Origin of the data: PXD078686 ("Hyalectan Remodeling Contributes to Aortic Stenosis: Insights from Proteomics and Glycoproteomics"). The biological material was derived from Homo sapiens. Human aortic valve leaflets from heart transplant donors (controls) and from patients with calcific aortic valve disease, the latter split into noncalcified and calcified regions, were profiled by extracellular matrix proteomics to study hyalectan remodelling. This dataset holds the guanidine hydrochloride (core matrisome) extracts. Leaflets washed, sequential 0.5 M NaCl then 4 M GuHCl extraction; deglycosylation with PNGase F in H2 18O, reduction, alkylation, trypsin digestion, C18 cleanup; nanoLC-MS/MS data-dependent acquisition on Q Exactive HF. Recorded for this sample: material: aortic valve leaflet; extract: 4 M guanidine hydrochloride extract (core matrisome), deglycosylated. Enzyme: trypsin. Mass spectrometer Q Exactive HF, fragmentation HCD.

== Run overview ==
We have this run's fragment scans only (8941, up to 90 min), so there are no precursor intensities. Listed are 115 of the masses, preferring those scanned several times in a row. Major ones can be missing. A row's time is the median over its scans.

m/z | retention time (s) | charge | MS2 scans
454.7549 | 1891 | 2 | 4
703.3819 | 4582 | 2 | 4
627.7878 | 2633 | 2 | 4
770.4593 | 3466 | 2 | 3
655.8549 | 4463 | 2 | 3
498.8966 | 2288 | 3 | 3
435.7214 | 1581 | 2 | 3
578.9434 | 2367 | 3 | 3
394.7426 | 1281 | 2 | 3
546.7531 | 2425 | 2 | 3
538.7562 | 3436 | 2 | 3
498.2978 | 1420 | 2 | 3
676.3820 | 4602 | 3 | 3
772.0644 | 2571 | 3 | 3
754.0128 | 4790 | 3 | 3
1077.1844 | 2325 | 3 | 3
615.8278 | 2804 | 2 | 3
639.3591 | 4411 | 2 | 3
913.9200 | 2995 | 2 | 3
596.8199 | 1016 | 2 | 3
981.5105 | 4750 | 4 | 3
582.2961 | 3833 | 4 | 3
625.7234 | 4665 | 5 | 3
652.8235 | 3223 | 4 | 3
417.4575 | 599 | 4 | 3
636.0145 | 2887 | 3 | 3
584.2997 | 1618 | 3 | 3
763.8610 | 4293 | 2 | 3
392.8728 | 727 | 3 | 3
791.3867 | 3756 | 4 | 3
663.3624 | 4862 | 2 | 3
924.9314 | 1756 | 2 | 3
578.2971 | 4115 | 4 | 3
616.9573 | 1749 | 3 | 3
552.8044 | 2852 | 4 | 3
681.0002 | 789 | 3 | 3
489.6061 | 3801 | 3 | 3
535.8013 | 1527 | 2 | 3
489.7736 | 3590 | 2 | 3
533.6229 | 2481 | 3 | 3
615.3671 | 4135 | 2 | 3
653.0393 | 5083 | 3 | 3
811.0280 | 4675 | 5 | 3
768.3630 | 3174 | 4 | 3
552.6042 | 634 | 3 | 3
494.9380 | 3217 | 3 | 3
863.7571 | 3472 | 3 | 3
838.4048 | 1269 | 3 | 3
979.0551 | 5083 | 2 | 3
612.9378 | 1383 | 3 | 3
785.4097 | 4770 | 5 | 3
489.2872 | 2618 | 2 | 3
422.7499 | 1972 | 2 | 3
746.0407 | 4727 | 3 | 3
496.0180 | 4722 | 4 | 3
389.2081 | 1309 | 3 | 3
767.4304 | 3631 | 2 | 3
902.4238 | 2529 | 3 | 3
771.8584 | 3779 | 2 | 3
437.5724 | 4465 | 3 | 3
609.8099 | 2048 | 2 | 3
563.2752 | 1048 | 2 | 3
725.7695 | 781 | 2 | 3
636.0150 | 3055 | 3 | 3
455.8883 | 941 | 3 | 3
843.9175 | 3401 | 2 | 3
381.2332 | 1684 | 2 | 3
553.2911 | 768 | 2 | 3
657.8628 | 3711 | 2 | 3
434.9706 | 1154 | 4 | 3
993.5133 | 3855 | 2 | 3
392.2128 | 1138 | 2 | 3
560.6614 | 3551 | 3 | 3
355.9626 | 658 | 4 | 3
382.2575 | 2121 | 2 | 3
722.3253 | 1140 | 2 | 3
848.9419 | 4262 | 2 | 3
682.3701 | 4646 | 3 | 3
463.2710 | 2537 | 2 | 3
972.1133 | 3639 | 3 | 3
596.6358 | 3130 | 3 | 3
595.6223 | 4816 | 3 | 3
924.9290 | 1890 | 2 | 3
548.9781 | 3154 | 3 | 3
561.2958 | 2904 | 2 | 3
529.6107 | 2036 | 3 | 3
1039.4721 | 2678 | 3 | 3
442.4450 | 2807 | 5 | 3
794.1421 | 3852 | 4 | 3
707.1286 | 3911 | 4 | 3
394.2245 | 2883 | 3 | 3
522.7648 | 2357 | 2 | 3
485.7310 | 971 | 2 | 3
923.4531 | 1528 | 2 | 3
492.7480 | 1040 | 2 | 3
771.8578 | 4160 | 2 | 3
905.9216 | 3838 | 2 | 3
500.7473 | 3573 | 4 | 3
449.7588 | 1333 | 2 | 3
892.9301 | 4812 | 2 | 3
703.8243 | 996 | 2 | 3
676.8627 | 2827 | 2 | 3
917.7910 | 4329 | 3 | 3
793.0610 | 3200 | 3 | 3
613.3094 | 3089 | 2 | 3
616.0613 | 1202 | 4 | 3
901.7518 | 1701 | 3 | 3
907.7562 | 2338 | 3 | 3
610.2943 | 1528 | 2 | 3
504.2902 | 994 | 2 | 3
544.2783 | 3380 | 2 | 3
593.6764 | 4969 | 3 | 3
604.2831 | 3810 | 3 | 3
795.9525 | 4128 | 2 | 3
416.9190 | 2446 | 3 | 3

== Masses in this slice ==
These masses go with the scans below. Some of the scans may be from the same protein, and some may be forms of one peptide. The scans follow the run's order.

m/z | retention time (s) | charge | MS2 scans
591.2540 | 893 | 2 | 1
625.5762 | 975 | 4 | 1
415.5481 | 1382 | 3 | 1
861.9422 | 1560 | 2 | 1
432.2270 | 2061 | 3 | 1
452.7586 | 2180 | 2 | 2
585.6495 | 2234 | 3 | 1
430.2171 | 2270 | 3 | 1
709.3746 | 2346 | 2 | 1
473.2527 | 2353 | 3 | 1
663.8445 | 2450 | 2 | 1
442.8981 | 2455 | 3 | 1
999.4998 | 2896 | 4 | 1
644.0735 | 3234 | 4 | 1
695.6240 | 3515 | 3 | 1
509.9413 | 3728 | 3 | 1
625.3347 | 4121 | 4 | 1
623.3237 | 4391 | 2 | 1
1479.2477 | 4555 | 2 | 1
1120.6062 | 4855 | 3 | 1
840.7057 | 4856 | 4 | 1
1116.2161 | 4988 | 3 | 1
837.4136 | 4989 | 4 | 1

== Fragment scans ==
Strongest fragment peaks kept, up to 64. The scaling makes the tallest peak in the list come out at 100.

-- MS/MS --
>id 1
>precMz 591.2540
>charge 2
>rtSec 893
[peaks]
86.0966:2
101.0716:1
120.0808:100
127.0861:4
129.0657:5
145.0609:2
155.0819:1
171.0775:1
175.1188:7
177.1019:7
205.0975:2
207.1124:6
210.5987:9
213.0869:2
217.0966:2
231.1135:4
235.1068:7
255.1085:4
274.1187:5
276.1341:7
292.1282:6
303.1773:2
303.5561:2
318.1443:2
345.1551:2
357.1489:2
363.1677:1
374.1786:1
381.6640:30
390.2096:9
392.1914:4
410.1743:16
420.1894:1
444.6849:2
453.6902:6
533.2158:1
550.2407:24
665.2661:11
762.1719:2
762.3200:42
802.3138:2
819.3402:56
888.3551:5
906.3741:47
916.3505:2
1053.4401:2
Matched peaks:
mz,ion
175.1188,y1
303.1773,y2
390.2096,y3
550.2407,y4
665.2661,y5
762.3200,y6
381.6640,y6^2
819.3402,y7
410.1743,y7^2
906.3741,y8
453.6902,y8^2
1053.4401,y9
129.0657,b2
276.1341,b3
363.1677,b4
420.1894,b5
533.2158,y4-NH3
802.3138,y7-NH3
888.3551,y8-H2O
444.6849,y8-H2O^2
345.1551,b4-H2O
101.0716,a2
392.1914,a5
127.0861,GP-CO internal
145.0609,SG internal
155.0819,GP internal
177.1019,GF-CO internal
205.0975,GF internal
207.1124,FS-CO internal
213.0869,PD internal
217.0966,FS-H2O internal
235.1068,FS internal
274.1187,GFS-H2O internal
292.1282,GFS internal
120.0808,Imm-F
First choice: AGFSGPDC(+57.02)SQR
Match confidence: 0.99

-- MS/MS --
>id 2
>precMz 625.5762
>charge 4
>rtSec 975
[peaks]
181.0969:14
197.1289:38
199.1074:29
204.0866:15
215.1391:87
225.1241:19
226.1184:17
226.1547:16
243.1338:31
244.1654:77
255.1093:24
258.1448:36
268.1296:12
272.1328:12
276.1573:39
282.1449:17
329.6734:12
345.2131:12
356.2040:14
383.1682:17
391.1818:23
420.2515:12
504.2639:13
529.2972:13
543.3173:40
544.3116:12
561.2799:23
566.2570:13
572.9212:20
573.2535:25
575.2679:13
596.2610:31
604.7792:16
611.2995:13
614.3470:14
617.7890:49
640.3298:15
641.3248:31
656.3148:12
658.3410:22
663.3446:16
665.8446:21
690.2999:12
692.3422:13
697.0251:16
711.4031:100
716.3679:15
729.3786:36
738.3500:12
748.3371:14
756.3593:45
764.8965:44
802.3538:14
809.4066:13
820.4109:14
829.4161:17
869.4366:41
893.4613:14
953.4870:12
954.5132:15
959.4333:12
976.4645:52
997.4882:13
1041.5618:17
Matched peaks:
mz,ion
244.1654,y2
345.2131,y3
543.3173,y5
614.3470,y6
711.4031,y7
356.2040,y7^2
420.2515,y8^2
1041.5618,y10
665.8446,y13^2
716.3679,y14^2
764.8965,y15^2
829.4161,y16^2
893.4613,y17^2
663.3446,y19^3
697.0251,y20^3
729.3786,y21^3
243.1338,b2
226.1547,y2-H2O
820.4109,y16-H2O^2
225.1241,b2-H2O
953.4870,b9-H2O
215.1391,a2
181.0969,PT-H2O internal
199.1074,PT internal
258.1448,KE internal
391.1818,TSTT internal
529.2972,PTTTK internal
575.2679,PTSTTS internal
658.3410,PTTTKE internal
First choice: ELAPTTTKEPTSTTSDKPAPTTPK
Match confidence: 0.99

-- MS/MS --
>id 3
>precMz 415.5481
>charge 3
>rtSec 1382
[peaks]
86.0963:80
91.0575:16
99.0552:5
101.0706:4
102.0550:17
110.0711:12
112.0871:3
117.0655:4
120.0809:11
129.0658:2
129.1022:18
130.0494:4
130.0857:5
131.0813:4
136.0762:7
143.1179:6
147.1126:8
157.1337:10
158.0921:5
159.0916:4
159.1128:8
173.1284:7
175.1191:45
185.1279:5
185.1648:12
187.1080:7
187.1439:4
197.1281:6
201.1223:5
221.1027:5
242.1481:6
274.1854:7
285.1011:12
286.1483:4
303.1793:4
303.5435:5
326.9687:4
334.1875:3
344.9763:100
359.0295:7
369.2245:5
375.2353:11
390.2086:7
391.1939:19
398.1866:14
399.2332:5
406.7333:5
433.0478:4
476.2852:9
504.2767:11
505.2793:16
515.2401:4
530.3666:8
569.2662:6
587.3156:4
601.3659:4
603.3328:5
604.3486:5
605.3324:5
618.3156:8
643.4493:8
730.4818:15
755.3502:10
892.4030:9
Matched peaks:
mz,ion
175.1191,y1
274.1854,y2
375.2353,y3
476.2852,y4
605.3324,y5
285.1011,b2
398.1866,b3
158.0921,y1-NH3
587.3156,y5-H2O
221.1027,b2-CH4SO
334.1875,b3-CH4SO
86.0963,Imm-L/I
102.0550,Imm-E
110.0711,Imm-H
112.0871,Imm-R-NH3
First choice: M(+15.99)HLLEETTVR
Match confidence: 0.99

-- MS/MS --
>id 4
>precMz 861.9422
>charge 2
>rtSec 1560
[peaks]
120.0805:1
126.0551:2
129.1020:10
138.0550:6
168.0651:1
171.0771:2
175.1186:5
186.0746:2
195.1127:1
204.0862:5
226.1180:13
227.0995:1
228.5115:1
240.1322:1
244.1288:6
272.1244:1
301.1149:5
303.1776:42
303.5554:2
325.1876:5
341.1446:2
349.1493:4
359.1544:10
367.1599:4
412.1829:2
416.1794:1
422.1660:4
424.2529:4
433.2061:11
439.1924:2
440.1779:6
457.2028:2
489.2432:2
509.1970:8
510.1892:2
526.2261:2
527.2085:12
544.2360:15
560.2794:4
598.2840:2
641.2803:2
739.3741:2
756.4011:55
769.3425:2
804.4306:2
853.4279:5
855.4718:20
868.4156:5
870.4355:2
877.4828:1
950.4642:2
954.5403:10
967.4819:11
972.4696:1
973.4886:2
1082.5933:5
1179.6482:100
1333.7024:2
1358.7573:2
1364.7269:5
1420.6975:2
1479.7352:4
Matched peaks:
mz,ion
175.1186,y1
303.1776,y2
489.2432,y4
560.2794,y5
756.4011,y7
855.4718,y8
954.5403,y9
1082.5933,y10
1179.6482,y11
1364.7269,y13
1479.7352,y14
804.4306,y15^2
244.1288,b2
359.1544,b3
416.1794,b4
544.2360,b5
641.2803,b6
769.3425,b7
868.4156,b8
967.4819,b9
1420.6975,b14
739.3741,y7-NH3
226.1180,b2-H2O
227.0995,b2-NH3
341.1446,b3-H2O
526.2261,b5-H2O
527.2085,b5-NH3
950.4642,b9-NH3
853.4279,precursor-NH3^2
301.1149,DGQ internal
325.1876,PQV internal
424.2529,PQVV internal
First choice: DKDGQPQVVPVAADQR
Match confidence: 0.99

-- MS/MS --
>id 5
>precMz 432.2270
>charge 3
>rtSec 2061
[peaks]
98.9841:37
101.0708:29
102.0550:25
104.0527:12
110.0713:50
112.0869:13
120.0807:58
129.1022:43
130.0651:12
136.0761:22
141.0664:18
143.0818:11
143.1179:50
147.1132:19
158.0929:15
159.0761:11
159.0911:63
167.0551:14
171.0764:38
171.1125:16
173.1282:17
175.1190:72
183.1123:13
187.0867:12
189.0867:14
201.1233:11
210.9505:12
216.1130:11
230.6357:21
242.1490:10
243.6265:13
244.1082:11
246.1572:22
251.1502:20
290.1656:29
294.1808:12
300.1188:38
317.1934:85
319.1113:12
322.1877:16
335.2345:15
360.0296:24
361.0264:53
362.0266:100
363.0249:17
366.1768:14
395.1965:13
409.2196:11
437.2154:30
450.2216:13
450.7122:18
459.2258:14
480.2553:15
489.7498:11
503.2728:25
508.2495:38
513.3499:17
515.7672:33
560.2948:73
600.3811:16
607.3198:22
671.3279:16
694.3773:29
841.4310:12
Matched peaks:
mz,ion
175.1190,y1
246.1572,y2
317.1934,y3
503.2728,y4
560.2948,y5
437.2154,b4
508.2495,b5
607.3198,b6
158.0929,y1-NH3
243.6265,y4-NH3^2
671.3279,y6-NH3
841.4310,y8-NH3
159.0761,a2
409.2196,a4
480.2553,a5
322.1877,LHA internal
366.1768,DLH internal
101.0708,Imm-Q
110.0713,Imm-H
112.0869,Imm-R-NH3
159.0911,Imm-W
First choice: ADLHAVQGWAAR
Match confidence: 0.99

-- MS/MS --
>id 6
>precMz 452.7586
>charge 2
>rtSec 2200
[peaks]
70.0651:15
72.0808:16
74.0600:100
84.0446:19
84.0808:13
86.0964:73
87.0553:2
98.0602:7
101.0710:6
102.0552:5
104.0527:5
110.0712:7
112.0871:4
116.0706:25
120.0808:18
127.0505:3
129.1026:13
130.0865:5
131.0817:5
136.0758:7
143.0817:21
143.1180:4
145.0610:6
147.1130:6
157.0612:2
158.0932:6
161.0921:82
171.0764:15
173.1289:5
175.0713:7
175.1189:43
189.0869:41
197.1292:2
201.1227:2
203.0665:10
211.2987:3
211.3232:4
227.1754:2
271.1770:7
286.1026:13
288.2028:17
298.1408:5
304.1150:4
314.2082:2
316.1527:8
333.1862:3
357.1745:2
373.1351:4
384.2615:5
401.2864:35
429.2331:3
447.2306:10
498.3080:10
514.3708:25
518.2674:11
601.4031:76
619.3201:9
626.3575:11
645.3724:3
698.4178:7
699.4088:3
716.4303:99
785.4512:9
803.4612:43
Matched peaks:
mz,ion
175.1189,y1
288.2028,y2
401.2864,y3
514.3708,y4
601.4031,y5
716.4303,y6
803.4612,y7
189.0869,b2
304.1150,b3
158.0932,y1-NH3
271.1770,y2-NH3
384.2615,y3-NH3
698.4178,y6-H2O
699.4088,y6-NH3
785.4512,y7-H2O
171.0764,b2-H2O
286.1026,b3-H2O
373.1351,b4-H2O
74.0600,a1
161.0921,a2
173.1289,SL-CO internal
175.0713,SD-CO internal
201.1227,SL internal
203.0665,SD internal
227.1754,LL internal
298.1408,DSL-H2O internal
314.2082,SLL internal
316.1527,DSL internal
429.2331,DSLL internal
86.0964,Imm-L/I
112.0871,Imm-R-NH3
First choice: TSDSLLLR
Match confidence: 0.99

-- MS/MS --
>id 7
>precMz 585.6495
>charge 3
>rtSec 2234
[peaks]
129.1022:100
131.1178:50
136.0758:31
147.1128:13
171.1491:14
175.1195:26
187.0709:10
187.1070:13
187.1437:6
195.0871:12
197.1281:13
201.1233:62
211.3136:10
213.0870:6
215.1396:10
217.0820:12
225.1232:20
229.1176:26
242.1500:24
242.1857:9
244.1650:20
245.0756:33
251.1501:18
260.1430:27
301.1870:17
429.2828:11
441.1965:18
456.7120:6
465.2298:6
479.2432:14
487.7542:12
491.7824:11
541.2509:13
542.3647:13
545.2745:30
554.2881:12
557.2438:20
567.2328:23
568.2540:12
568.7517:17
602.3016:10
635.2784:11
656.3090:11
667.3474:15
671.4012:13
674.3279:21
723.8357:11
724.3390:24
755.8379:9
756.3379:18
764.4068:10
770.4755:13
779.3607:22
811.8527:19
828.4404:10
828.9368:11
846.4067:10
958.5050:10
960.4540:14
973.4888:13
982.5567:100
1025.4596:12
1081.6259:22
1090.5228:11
Matched peaks:
mz,ion
147.1128,y1
244.1650,y2
301.1870,y3
429.2828,y4
542.3647,y5
671.4012,y6
770.4755,y7
982.5567,y9
491.7824,y9^2
1081.6259,y10
828.4404,y15^2
229.1176,b2
129.1022,y1-H2O
656.3090,b6-H2O
201.1233,a2
441.1965,PDVE internal
828.9368,y15^2 13C
First choice: VEGEMKVPDVEIKGPK
Match confidence: 0.99

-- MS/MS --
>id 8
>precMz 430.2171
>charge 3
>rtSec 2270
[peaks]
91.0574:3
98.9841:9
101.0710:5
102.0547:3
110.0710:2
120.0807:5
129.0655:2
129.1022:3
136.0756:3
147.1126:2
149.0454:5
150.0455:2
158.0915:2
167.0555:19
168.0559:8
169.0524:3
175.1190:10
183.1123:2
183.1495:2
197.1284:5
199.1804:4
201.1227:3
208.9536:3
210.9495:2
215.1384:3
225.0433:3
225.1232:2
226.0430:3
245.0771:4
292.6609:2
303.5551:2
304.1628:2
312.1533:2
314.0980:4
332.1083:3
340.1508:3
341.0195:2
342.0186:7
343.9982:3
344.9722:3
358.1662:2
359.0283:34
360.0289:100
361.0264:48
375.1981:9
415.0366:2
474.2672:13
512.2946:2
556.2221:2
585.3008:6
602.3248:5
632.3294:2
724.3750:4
Matched peaks:
mz,ion
175.1190,y1
304.1628,y2
375.1981,y3
474.2672,y4
602.3248,y5
358.1662,b3
158.0915,y1-NH3
585.3008,y5-NH3
292.6609,y5-H2O^2
225.1232,b2-H2O
340.1508,b3-H2O
556.2221,b5-H2O
102.0547,a1
215.1384,a2
101.0710,Imm-Q
First choice: ELDESLQVAER
Match confidence: 0.99

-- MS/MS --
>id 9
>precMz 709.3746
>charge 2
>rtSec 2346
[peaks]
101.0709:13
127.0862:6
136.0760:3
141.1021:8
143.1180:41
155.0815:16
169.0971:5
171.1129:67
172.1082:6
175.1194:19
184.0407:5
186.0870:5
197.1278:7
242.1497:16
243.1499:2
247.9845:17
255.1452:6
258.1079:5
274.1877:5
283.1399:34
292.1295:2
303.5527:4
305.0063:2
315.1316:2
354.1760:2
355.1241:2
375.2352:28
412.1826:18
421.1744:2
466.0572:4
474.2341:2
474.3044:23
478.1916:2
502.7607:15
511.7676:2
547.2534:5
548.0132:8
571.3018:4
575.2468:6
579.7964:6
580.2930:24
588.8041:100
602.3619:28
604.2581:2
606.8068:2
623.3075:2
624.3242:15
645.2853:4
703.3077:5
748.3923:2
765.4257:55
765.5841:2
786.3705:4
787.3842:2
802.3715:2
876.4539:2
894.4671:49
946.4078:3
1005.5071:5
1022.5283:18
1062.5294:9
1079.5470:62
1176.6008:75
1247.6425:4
Matched peaks:
mz,ion
175.1194,y1
274.1877,y2
375.2352,y3
474.3044,y4
602.3619,y5
765.4257,y6
894.4671,y7
1022.5283,y8
511.7676,y8^2
1079.5470,y9
1176.6008,y10
588.8041,y10^2
1247.6425,y11
624.3242,y11^2
171.1129,b2
242.1497,b3
748.3923,y6-NH3
876.4539,y7-H2O
1005.5071,y8-NH3
502.7607,y8-H2O^2
1062.5294,y9-NH3
579.7964,y10-H2O^2
580.2930,y10-NH3^2
143.1180,a2
127.0862,PG-CO internal
141.1021,AP-CO internal
155.0815,PG internal
169.0971,AP internal
186.0870,GQ internal
258.1079,QE internal
283.1399,PGQ internal
292.1295,YQ internal
315.1316,GQE internal
354.1760,APGQ internal
412.1826,PGQE internal
421.1744,QEY internal
478.1916,GQEY internal
575.2468,PGQEY internal
703.3077,PGQEYQ internal
101.0709,Imm-Q
136.0760,Imm-Y
First choice: GLAPGQEYQVTVR
Match confidence: 0.99

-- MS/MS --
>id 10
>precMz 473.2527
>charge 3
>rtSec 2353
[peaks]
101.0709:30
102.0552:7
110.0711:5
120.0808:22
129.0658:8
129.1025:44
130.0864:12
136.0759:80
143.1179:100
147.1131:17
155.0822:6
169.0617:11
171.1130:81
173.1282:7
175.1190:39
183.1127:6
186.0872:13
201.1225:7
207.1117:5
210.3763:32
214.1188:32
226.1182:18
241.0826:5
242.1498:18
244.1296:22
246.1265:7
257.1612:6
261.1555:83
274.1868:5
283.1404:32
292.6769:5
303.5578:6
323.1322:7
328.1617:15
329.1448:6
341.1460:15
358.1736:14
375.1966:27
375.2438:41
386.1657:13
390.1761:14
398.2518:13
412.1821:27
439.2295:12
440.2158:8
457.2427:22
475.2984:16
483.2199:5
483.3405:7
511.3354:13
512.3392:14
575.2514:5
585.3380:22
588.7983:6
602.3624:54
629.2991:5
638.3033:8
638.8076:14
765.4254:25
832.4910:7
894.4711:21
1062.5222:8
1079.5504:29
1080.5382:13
The same neutral mass as scan 9, at another charge and at about the same time. The peaks in common include scan 9's b3, y1, y2, y5, y6, y7, y9 and y10^2.
Matched peaks:
mz,ion
175.1190,y1
274.1868,y2
602.3624,y5
765.4254,y6
894.4711,y7
1079.5504,y9
588.7983,y10^2
171.1130,b2
242.1498,b3
257.1612,y2-NH3
585.3380,y5-NH3
292.6769,y5-H2O^2
1062.5222,y9-NH3
143.1179,a2
226.1182,APG internal
283.1404,PGQ internal
412.1821,PGQE internal
101.0709,Imm-Q
102.0552,Imm-E
136.0759,Imm-Y
First choice: GLAPGQEYQVTVR
Match confidence: 0.99

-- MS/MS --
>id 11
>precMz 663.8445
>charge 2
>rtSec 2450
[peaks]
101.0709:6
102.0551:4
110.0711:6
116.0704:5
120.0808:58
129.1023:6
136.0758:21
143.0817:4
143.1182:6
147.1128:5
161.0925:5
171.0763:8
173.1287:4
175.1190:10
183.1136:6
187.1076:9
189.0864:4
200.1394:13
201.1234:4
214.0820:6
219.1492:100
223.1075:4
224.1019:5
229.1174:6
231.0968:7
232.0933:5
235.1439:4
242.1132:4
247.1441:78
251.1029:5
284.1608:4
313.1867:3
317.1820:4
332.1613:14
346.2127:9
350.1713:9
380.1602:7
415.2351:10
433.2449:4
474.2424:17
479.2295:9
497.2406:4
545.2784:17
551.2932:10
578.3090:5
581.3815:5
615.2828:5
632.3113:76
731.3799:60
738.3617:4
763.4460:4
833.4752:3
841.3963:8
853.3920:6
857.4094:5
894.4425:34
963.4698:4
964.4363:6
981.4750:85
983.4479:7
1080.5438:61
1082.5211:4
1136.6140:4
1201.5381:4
Matched peaks:
mz,ion
175.1190,y1
474.2424,y4
545.2784,y5
632.3113,y6
731.3799,y7
894.4425,y8
981.4750,y9
1080.5438,y10
247.1441,b2
346.2127,b3
433.2449,b4
615.2828,y6-NH3
963.4698,y9-H2O
415.2351,b4-H2O
219.1492,a2
187.1076,VS internal
223.1075,SY-CO internal
251.1029,SY internal
332.1613,VSY-H2O internal
350.1713,VSY internal
101.0709,Imm-Q
120.0808,Imm-F
136.0758,Imm-Y
First choice: FVVSYVSAGNQR
Match confidence: 0.99

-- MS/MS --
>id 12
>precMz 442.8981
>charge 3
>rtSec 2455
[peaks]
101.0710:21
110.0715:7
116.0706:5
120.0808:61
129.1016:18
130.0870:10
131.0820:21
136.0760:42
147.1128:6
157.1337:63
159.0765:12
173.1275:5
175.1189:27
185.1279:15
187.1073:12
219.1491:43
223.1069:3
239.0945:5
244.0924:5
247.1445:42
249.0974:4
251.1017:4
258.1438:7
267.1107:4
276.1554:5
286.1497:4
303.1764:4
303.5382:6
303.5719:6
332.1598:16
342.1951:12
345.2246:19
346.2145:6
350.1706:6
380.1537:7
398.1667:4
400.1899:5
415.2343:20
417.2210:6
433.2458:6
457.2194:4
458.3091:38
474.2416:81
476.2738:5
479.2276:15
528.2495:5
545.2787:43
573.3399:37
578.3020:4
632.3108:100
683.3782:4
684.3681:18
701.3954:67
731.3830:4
Same neutral mass as scan 11, in a different charge state and at about the same time. Shared peaks include scan 11's b2, b3, b4, y1, y4, y5, y6 and y7.
Matched peaks:
mz,ion
175.1189,y1
303.1764,y2
417.2210,y3
474.2416,y4
545.2787,y5
632.3108,y6
731.3830,y7
247.1445,b2
346.2145,b3
433.2458,b4
286.1497,y2-NH3
400.1899,y3-NH3
457.2194,y4-NH3
528.2495,y5-NH3
415.2343,b4-H2O
578.3020,b5-H2O
219.1491,a2
131.0820,SA-CO internal
159.0765,SA internal
187.1073,VS internal
223.1069,SY-CO internal
251.1017,SY internal
258.1438,VSA internal
332.1598,VSY-H2O internal
350.1706,VSY internal
101.0710,Imm-Q
120.0808,Imm-F
136.0760,Imm-Y
First choice: FVVSYVSAGNQR
Match confidence: 0.99

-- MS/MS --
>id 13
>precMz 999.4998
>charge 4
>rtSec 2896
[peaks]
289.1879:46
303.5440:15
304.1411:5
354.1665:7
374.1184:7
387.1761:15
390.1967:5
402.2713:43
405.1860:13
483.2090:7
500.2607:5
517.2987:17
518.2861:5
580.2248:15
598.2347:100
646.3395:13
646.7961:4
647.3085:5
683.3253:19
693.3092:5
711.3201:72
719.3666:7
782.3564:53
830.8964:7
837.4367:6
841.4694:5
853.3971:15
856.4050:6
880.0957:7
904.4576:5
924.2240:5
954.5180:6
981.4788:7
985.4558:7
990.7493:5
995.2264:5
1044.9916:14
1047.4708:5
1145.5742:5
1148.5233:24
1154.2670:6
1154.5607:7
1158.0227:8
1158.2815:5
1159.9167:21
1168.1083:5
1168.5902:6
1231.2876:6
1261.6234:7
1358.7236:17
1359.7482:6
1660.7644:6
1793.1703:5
Matched peaks:
mz,ion
390.1967,y4
719.3666,y7
856.4050,y8
985.4558,y9
1148.5233,y10
1261.6234,y11
782.3564,y14^2
1660.7644,y15
830.8964,y15^2
1044.9916,y21^2
1159.9167,y35^3
1231.2876,y37^3
First choice: SN(+0.98)VTLPAPRPPPQPGGHTVGAGVGSPSSQLYEHTVEGGEK at M+2
Match confidence: 0.50
Could also be: SNVTLPAPRPPPQ(+0.98)PGGHTVGAGVGSPSSQLYEHTVEGGEK at M+2 (confidence 0.20); SNVTLPAPRPPPQPGGHTVGAGVGSPSSQLYEHTVEGGEK at M+3 (confidence 0.20)
The 1 Da shift has two readings: isotope or deamidation.

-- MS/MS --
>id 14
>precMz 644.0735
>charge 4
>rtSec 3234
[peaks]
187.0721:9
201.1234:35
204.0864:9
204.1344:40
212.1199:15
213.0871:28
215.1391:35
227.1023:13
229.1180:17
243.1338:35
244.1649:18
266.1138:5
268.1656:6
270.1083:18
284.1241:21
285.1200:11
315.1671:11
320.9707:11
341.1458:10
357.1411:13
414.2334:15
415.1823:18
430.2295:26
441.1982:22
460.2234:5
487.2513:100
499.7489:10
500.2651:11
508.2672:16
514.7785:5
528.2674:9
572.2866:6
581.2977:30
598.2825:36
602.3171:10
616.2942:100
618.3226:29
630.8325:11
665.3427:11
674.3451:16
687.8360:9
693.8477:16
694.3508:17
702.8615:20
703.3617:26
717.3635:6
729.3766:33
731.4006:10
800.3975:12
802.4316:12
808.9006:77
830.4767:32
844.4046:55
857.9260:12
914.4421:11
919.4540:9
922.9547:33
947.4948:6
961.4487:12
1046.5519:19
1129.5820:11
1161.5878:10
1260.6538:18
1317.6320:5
Matched peaks:
mz,ion
204.1344,y2
430.2295,y4
487.2513,y5
616.2942,y6
729.3766,y7
844.4046,y8
243.1338,b2
415.1823,b4
528.2674,b5
947.4948,b9
1161.5878,b11
581.2977,b11^2
1260.6538,b12
630.8325,b12^2
674.3451,b13^2
702.8615,b14^2
808.9006,b16^2
922.9547,b18^2
315.1671,y3-H2O
598.2825,y6-H2O
514.7785,b10-H2O^2
665.3427,b13-H2O^2
693.8477,b14-H2O^2
694.3508,b14-NH3^2
914.4421,b18-NH3^2
215.1391,a2
187.0721,EG internal
201.1234,DL-CO internal
213.0871,PD internal
227.1023,PE internal
229.1180,DL internal
266.1138,EGP-H2O internal
270.1083,GPD internal
284.1241,EGP internal
341.1458,GPEG internal
357.1411,SGPD internal
414.2334,GDLK internal
441.1982,PDID internal
703.3617,b14^2 13C
First choice: LEGDLKGPHVDVSGPDIDIEGPEGK
Match confidence: 0.99

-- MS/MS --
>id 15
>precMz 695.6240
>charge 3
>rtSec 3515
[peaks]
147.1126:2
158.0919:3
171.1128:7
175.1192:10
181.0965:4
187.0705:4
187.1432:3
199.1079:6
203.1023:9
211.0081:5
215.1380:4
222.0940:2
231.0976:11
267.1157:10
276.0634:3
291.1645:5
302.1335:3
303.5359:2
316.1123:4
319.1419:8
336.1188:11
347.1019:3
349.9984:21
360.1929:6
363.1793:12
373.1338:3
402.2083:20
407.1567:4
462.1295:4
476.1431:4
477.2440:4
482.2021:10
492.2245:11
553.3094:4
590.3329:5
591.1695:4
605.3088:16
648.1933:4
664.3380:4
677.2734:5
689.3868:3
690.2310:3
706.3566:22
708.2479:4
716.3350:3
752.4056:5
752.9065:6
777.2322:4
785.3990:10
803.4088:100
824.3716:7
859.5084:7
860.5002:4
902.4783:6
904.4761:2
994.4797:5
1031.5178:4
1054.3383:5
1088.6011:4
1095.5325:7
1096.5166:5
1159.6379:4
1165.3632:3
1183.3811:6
Matched peaks:
mz,ion
175.1192,y1
363.1793,y3
492.2245,y4
605.3088,y5
706.3566,y6
803.4088,y7
402.2083,y7^2
902.4783,y8
1031.5178,y9
336.1188,b3
407.1567,b4
708.2479,b7
1054.3383,b10
1183.3811,b11
158.0919,y1-NH3
785.3990,y7-H2O
690.2310,b7-H2O
171.1128,PT-CO internal
181.0965,PT-H2O internal
187.0705,GE internal
187.1432,TI-CO internal
199.1079,PT internal
215.1380,TI internal
276.0634,DC(+57.02) internal
316.1123,GEE internal
347.1019,C(+57.02)GE internal
373.1338,AGED internal
462.1295,GEDC(+57.02) internal
476.1431,C(+57.02)GEE internal
First choice: DGYAGEDC(+57.02)GEEVPTIEGMR
Match confidence: 0.99

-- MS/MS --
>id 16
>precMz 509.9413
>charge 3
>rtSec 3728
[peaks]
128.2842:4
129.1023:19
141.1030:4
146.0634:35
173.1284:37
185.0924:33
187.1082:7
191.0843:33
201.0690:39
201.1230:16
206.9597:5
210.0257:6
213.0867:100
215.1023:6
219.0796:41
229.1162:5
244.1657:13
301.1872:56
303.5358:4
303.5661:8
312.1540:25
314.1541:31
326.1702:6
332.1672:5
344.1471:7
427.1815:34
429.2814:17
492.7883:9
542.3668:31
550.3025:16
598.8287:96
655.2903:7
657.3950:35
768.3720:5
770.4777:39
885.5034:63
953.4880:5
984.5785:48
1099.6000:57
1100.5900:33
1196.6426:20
Matched peaks:
mz,ion
244.1657,y2
301.1872,y3
429.2814,y4
542.3668,y5
657.3950,y6
770.4777,y7
885.5034,y8
984.5785,y9
492.7883,y9^2
1099.6000,y10
550.3025,y10^2
1196.6426,y11
598.8287,y11^2
219.0796,b2
332.1672,b3
129.1023,y1-H2O
201.0690,b2-H2O
314.1541,b3-H2O
191.0843,a2
173.1284,SL-CO internal
185.0924,PD-CO internal
187.1082,DV-CO internal
201.1230,SL internal
213.0867,PD internal
215.1023,DV internal
229.1162,DL internal
312.1540,PDV internal
326.1702,LPD internal
344.1471,DLD internal
427.1815,PDVD internal
655.2903,PDVDLD internal
First choice: MSLPDVDLDLKGPK
Match confidence: 0.99

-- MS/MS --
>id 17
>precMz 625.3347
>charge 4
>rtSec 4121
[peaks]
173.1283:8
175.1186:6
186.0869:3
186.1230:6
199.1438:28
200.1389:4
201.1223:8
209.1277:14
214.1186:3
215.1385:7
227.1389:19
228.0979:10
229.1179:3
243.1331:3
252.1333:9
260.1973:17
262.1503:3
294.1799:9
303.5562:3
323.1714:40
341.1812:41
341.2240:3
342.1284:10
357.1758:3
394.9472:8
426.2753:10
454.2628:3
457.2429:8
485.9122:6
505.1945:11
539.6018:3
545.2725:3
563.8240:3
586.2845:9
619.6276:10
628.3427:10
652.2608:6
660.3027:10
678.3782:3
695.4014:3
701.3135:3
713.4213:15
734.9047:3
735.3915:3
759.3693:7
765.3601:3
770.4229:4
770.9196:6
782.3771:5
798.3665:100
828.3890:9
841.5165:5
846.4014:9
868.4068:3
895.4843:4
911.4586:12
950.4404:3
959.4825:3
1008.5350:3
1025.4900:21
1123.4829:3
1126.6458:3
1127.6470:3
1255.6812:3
Matched peaks:
mz,ion
260.1973,y2
713.4213,y7
841.5165,y8
1126.6458,y11
563.8240,y11^2
1255.6812,y12
628.3427,y12^2
734.9047,y14^2
770.4229,y15^2
545.2725,b5
660.3027,b6
759.3693,b7
846.4014,b8
959.4825,b9
695.4014,y7-H2O
828.3890,b8-H2O
770.9196,y15^2 13C
1127.6470,y11 13C
First choice: MKGEVDVSLANVEGDLKGPALDIK
Match confidence: 0.90

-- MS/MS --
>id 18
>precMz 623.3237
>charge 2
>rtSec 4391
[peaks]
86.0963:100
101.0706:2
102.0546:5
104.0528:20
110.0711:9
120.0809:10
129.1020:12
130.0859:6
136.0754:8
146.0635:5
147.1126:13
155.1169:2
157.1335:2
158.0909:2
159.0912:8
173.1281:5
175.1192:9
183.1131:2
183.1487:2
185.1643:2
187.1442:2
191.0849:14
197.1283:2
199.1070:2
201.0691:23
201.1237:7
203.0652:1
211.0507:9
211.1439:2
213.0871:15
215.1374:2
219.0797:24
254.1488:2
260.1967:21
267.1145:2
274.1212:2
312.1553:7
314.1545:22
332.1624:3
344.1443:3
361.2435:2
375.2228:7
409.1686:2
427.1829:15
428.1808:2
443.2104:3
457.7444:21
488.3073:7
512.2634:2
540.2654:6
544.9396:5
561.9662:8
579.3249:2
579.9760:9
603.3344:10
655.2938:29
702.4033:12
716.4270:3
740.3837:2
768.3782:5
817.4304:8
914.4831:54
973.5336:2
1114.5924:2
Relative to scan 16, the neutral mass is about 282.17 Da lighter. Recurring here: that scan's b2 and b3. Shifted by that mass: scan 16's y4 to 147.1126 (y1 here), y5 to 260.1967 (y2 here), y6 to 375.2228 (y3 here), y7 to 488.3073 (y4 here), y8 to 603.3344 (y5 here).
Matched peaks:
mz,ion
147.1126,y1
260.1967,y2
375.2228,y3
488.3073,y4
603.3344,y5
702.4033,y6
817.4304,y7
914.4831,y8
457.7444,y8^2
1114.5924,y10
219.0797,b2
332.1624,b3
129.1020,y1-H2O
130.0859,y1-NH3
201.0691,b2-H2O
314.1545,b3-H2O
191.0849,a2
173.1281,SL-CO internal
183.1131,SL-H2O internal
183.1487,LP-CO internal
201.1237,SL internal
211.1439,LP internal
213.0871,PD internal
312.1553,PDV internal
344.1443,DLD internal
427.1829,PDVD internal
443.2104,DVDL internal
540.2654,PDVDL internal
655.2938,PDVDLD internal
86.0963,Imm-L/I
104.0528,Imm-M
First choice: MSLPDVDLDLK
Match confidence: 0.99

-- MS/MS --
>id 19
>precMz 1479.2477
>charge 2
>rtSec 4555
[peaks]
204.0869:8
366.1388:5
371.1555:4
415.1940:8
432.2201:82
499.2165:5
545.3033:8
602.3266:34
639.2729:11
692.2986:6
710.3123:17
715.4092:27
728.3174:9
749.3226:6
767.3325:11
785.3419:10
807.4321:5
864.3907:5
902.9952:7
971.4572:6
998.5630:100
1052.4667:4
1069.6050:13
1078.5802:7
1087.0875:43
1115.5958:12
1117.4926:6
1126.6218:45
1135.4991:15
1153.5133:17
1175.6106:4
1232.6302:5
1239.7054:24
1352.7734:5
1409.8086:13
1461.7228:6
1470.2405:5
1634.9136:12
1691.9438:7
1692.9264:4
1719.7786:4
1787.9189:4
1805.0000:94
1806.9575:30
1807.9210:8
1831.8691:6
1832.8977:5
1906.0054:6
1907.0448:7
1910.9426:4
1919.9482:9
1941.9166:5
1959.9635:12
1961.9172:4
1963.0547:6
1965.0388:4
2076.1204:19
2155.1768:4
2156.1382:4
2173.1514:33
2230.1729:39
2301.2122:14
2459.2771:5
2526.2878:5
Matched peaks: no ion series assigned
First choice: none found

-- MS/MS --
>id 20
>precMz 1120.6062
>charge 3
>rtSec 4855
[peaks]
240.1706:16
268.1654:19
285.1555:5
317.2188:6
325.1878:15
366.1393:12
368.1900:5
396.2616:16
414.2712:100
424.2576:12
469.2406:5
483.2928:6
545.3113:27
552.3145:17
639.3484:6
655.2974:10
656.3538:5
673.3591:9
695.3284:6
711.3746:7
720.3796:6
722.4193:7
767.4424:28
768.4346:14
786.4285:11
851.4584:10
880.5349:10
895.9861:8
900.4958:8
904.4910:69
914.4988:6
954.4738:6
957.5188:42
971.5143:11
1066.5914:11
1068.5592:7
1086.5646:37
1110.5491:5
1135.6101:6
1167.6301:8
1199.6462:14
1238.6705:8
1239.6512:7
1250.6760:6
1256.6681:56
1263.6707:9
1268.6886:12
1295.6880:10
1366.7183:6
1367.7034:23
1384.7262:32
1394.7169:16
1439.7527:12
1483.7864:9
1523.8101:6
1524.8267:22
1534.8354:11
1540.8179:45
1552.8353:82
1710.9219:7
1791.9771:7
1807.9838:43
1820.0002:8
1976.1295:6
Matched peaks:
mz,ion
317.2188,y3
414.2712,y4
545.3113,y5
900.4958,y8
957.5188,y9
1086.5646,y10
1199.6462,y11
1256.6681,y12
1384.7262,y13
1483.7864,y14
1540.8179,y15
1710.9219,y17
1807.9838,y18
904.4910,y18^2
914.4988,b10
971.5143,b11
1268.6886,b14
1439.7527,b17
720.3796,b17^2
1552.8353,b18
1820.0002,b21
396.2616,y4-H2O
1239.6512,y12-NH3
1366.7183,y13-H2O
1367.7034,y13-NH3
895.9861,y18-NH3^2
368.1900,b5-H2O
469.2406,b6-H2O
1250.6760,b14-H2O
711.3746,b17-H2O^2
1534.8354,b18-H2O
268.1654,GLP internal
285.1555,GVQ internal
325.1878,GGLP internal
424.2576,PGIGV internal
552.3145,PGIGVQ internal
First choice: GSLGATGEIKGPTVGGGLPGIGVQGLEGNLQMPGIK
Match confidence: 0.99

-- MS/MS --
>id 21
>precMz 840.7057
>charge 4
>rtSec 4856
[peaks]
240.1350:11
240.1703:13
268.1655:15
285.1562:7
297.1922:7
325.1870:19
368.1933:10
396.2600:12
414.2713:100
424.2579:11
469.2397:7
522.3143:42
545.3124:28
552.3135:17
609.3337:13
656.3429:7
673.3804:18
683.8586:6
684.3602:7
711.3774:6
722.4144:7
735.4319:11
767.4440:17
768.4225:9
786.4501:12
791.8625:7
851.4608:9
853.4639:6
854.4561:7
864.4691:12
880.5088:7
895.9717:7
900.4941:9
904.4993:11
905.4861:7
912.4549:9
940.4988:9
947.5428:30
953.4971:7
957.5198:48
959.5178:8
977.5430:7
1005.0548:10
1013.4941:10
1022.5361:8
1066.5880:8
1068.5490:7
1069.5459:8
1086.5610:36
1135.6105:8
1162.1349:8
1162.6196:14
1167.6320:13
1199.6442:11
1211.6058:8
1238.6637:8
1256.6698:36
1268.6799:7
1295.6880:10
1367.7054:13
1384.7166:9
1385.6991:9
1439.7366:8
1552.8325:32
Same neutral mass as scan 20, in a different charge state and at about the same time. The peaks in common include scan 20's y5, y8, y9, y10, y11, y12, y13 and y18^2.
Matched peaks:
mz,ion
414.2713,y4
545.3124,y5
673.3804,y6
786.4501,y7
900.4941,y8
957.5198,y9
1086.5610,y10
1199.6442,y11
1256.6698,y12
1384.7166,y13
904.4993,y18^2
1068.5490,b12
1268.6799,b14
1439.7366,b17
1552.8325,b18
396.2600,y4-H2O
656.3429,y6-NH3
940.4988,y9-NH3
1069.5459,y10-NH3
1238.6637,y12-H2O
1367.7054,y13-NH3
683.8586,y13-H2O^2
684.3602,y13-NH3^2
895.9717,y18-NH3^2
240.1350,b3-H2O
368.1933,b5-H2O
469.2397,b6-H2O
953.4971,b11-H2O
711.3774,b17-H2O^2
268.1655,GLP internal
285.1562,GVQ internal
325.1870,GGLP internal
424.2579,PGIGV internal
552.3135,PGIGVQ internal
First choice: GSLGATGEIKGPTVGGGLPGIGVQGLEGNLQMPGIK
Match confidence: 0.90

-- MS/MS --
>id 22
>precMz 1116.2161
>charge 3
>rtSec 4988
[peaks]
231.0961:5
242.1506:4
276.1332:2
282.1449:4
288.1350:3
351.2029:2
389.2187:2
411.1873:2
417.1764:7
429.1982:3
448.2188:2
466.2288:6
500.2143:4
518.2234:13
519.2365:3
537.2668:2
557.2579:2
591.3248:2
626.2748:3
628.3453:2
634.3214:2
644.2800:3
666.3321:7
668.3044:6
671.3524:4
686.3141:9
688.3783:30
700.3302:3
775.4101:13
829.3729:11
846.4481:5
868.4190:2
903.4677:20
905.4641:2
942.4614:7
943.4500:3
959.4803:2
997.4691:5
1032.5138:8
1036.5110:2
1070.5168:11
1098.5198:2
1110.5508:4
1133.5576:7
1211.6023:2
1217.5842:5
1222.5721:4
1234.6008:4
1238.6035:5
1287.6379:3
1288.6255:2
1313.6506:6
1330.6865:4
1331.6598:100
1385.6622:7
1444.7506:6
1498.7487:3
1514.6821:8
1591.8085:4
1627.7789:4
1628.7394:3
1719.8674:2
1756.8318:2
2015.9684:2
Matched peaks:
mz,ion
591.3248,y5
688.3783,y6
775.4101,y7
846.4481,y8
903.4677,y9
1032.5138,y10
1133.5576,y11
1234.6008,y12
1331.6598,y13
666.3321,y13^2
1444.7506,y14
1591.8085,y15
1719.8674,y16
231.0961,b2
417.1764,b3
518.2234,b4
686.3141,b6
1036.5110,b10
1222.5721,b12
1514.6821,b14
2015.9684,b18
671.3524,y6-NH3
1217.5842,y12-NH3
1313.6506,y13-H2O
500.2143,b4-H2O
668.3044,b6-H2O
242.1506,IQ internal
276.1332,QF internal
282.1449,SPP internal
288.1350,WT internal
351.2029,PGPV internal
389.2187,IQF internal
429.1982,PTTE internal
466.2288,PGPVD internal
537.2668,PGPVDA internal
557.2579,PTTEGA internal
First choice: TEWTPAPGPVDAYEIQFIPTTEGASPPFTAR
Match confidence: 0.99

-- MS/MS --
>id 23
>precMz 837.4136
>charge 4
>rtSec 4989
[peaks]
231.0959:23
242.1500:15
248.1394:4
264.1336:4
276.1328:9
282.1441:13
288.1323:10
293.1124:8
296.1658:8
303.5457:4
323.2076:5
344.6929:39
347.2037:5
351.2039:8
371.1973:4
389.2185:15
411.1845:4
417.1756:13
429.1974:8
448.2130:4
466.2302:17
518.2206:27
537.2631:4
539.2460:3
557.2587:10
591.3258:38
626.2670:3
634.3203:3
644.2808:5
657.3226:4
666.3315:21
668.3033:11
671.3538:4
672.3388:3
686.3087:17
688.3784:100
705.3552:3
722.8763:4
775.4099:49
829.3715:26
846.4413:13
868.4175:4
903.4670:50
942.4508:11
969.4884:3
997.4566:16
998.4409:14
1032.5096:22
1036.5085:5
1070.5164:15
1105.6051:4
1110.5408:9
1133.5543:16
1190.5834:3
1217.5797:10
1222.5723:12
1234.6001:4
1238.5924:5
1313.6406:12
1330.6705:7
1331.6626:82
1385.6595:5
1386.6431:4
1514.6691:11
Same neutral mass as scan 22, in a different charge state and at about the same time. Shared peaks include scan 22's y7, y8, y9, y10, y11, y12, y13 and y13^2.
Matched peaks:
mz,ion
347.2037,y3
591.3258,y5
296.1658,y5^2
688.3784,y6
344.6929,y6^2
775.4099,y7
846.4413,y8
903.4670,y9
1032.5096,y10
1133.5543,y11
1234.6001,y12
1331.6626,y13
666.3315,y13^2
722.8763,y14^2
231.0959,b2
417.1756,b3
518.2206,b4
686.3087,b6
1036.5085,b10
1222.5723,b12
1514.6691,b14
671.3538,y6-NH3
1217.5797,y12-NH3
1313.6406,y13-H2O
657.3226,y13-H2O^2
668.3033,b6-H2O
242.1500,IQ internal
248.1394,QF-CO internal
264.1336,SPP-H2O internal
276.1328,QF internal
282.1441,SPP internal
288.1323,WT internal
293.1124,YE internal
351.2039,PGPV internal
389.2185,IQF internal
429.1974,PTTE internal
466.2302,PGPVD internal
537.2631,PGPVDA internal
557.2587,PTTEGA internal
First choice: TEWTPAPGPVDAYEIQFIPTTEGASPPFTAR
Match confidence: 0.99

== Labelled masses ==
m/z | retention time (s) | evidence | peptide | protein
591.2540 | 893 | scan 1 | AGFSGPDC(+57.02)SQR | TNXB
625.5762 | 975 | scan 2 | ELAPTTTKEPTSTTSDKPAPTTPK | PRG4
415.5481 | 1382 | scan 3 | M(+15.99)HLLEETTVR | TNXB
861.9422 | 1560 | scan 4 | DKDGQPQVVPVAADQR | TNXB
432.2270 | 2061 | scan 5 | ADLHAVQGWAAR | PTX3
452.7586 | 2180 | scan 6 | TSDSLLLR | TNXB
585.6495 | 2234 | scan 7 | VEGEMKVPDVEIKGPK | AHNAK
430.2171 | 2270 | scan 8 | ELDESLQVAER | CLU
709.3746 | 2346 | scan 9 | GLAPGQEYQVTVR | TNXB
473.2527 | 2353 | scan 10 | GLAPGQEYQVTVR | TNXB
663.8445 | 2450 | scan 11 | FVVSYVSAGNQR | TNXB
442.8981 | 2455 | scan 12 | FVVSYVSAGNQR | TNXB
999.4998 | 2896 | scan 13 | SN(+0.98)VTLPAPRPPPQPGGHTVGAGVGSPSSQLYEHTVEGGEK at M+2 (uncertain) | TNXB
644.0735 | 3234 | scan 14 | LEGDLKGPHVDVSGPDIDIEGPEGK | AHNAK
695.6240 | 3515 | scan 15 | DGYAGEDC(+57.02)GEEVPTIEGMR | TNXB
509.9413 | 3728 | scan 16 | MSLPDVDLDLKGPK | AHNAK
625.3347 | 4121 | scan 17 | MKGEVDVSLANVEGDLKGPALDIK | AHNAK
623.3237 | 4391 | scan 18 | MSLPDVDLDLK | AHNAK
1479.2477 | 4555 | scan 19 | not assigned | -
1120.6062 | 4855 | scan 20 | GSLGATGEIKGPTVGGGLPGIGVQGLEGNLQMPGIK | AHNAK
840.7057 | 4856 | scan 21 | GSLGATGEIKGPTVGGGLPGIGVQGLEGNLQMPGIK | AHNAK
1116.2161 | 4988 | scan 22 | TEWTPAPGPVDAYEIQFIPTTEGASPPFTAR | TNXB
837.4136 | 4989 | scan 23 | TEWTPAPGPVDAYEIQFIPTTEGASPPFTAR | TNXB

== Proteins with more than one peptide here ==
- Scans 1, 3, 4, 6, 9, 10, 11, 12, 13, 15, 22 and 23: 9 peptides of Tenascin-X (TNXB, P22105). These scans cover residues 30-69, 237-247, 738-797, 809-821, 870-881, 1074-1081 and 1510-1525 of its 4244 residues.
- Scans 7, 14, 16, 17, 18, 20 and 21: 6 peptides of Neuroblast differentiation-associated protein AHNAK (AHNAK, Q09666). These scans cover residues 1067-1080, 1220-1235, 2411-2435, 3233-3256 and 5463-5498 of its 5890 residues.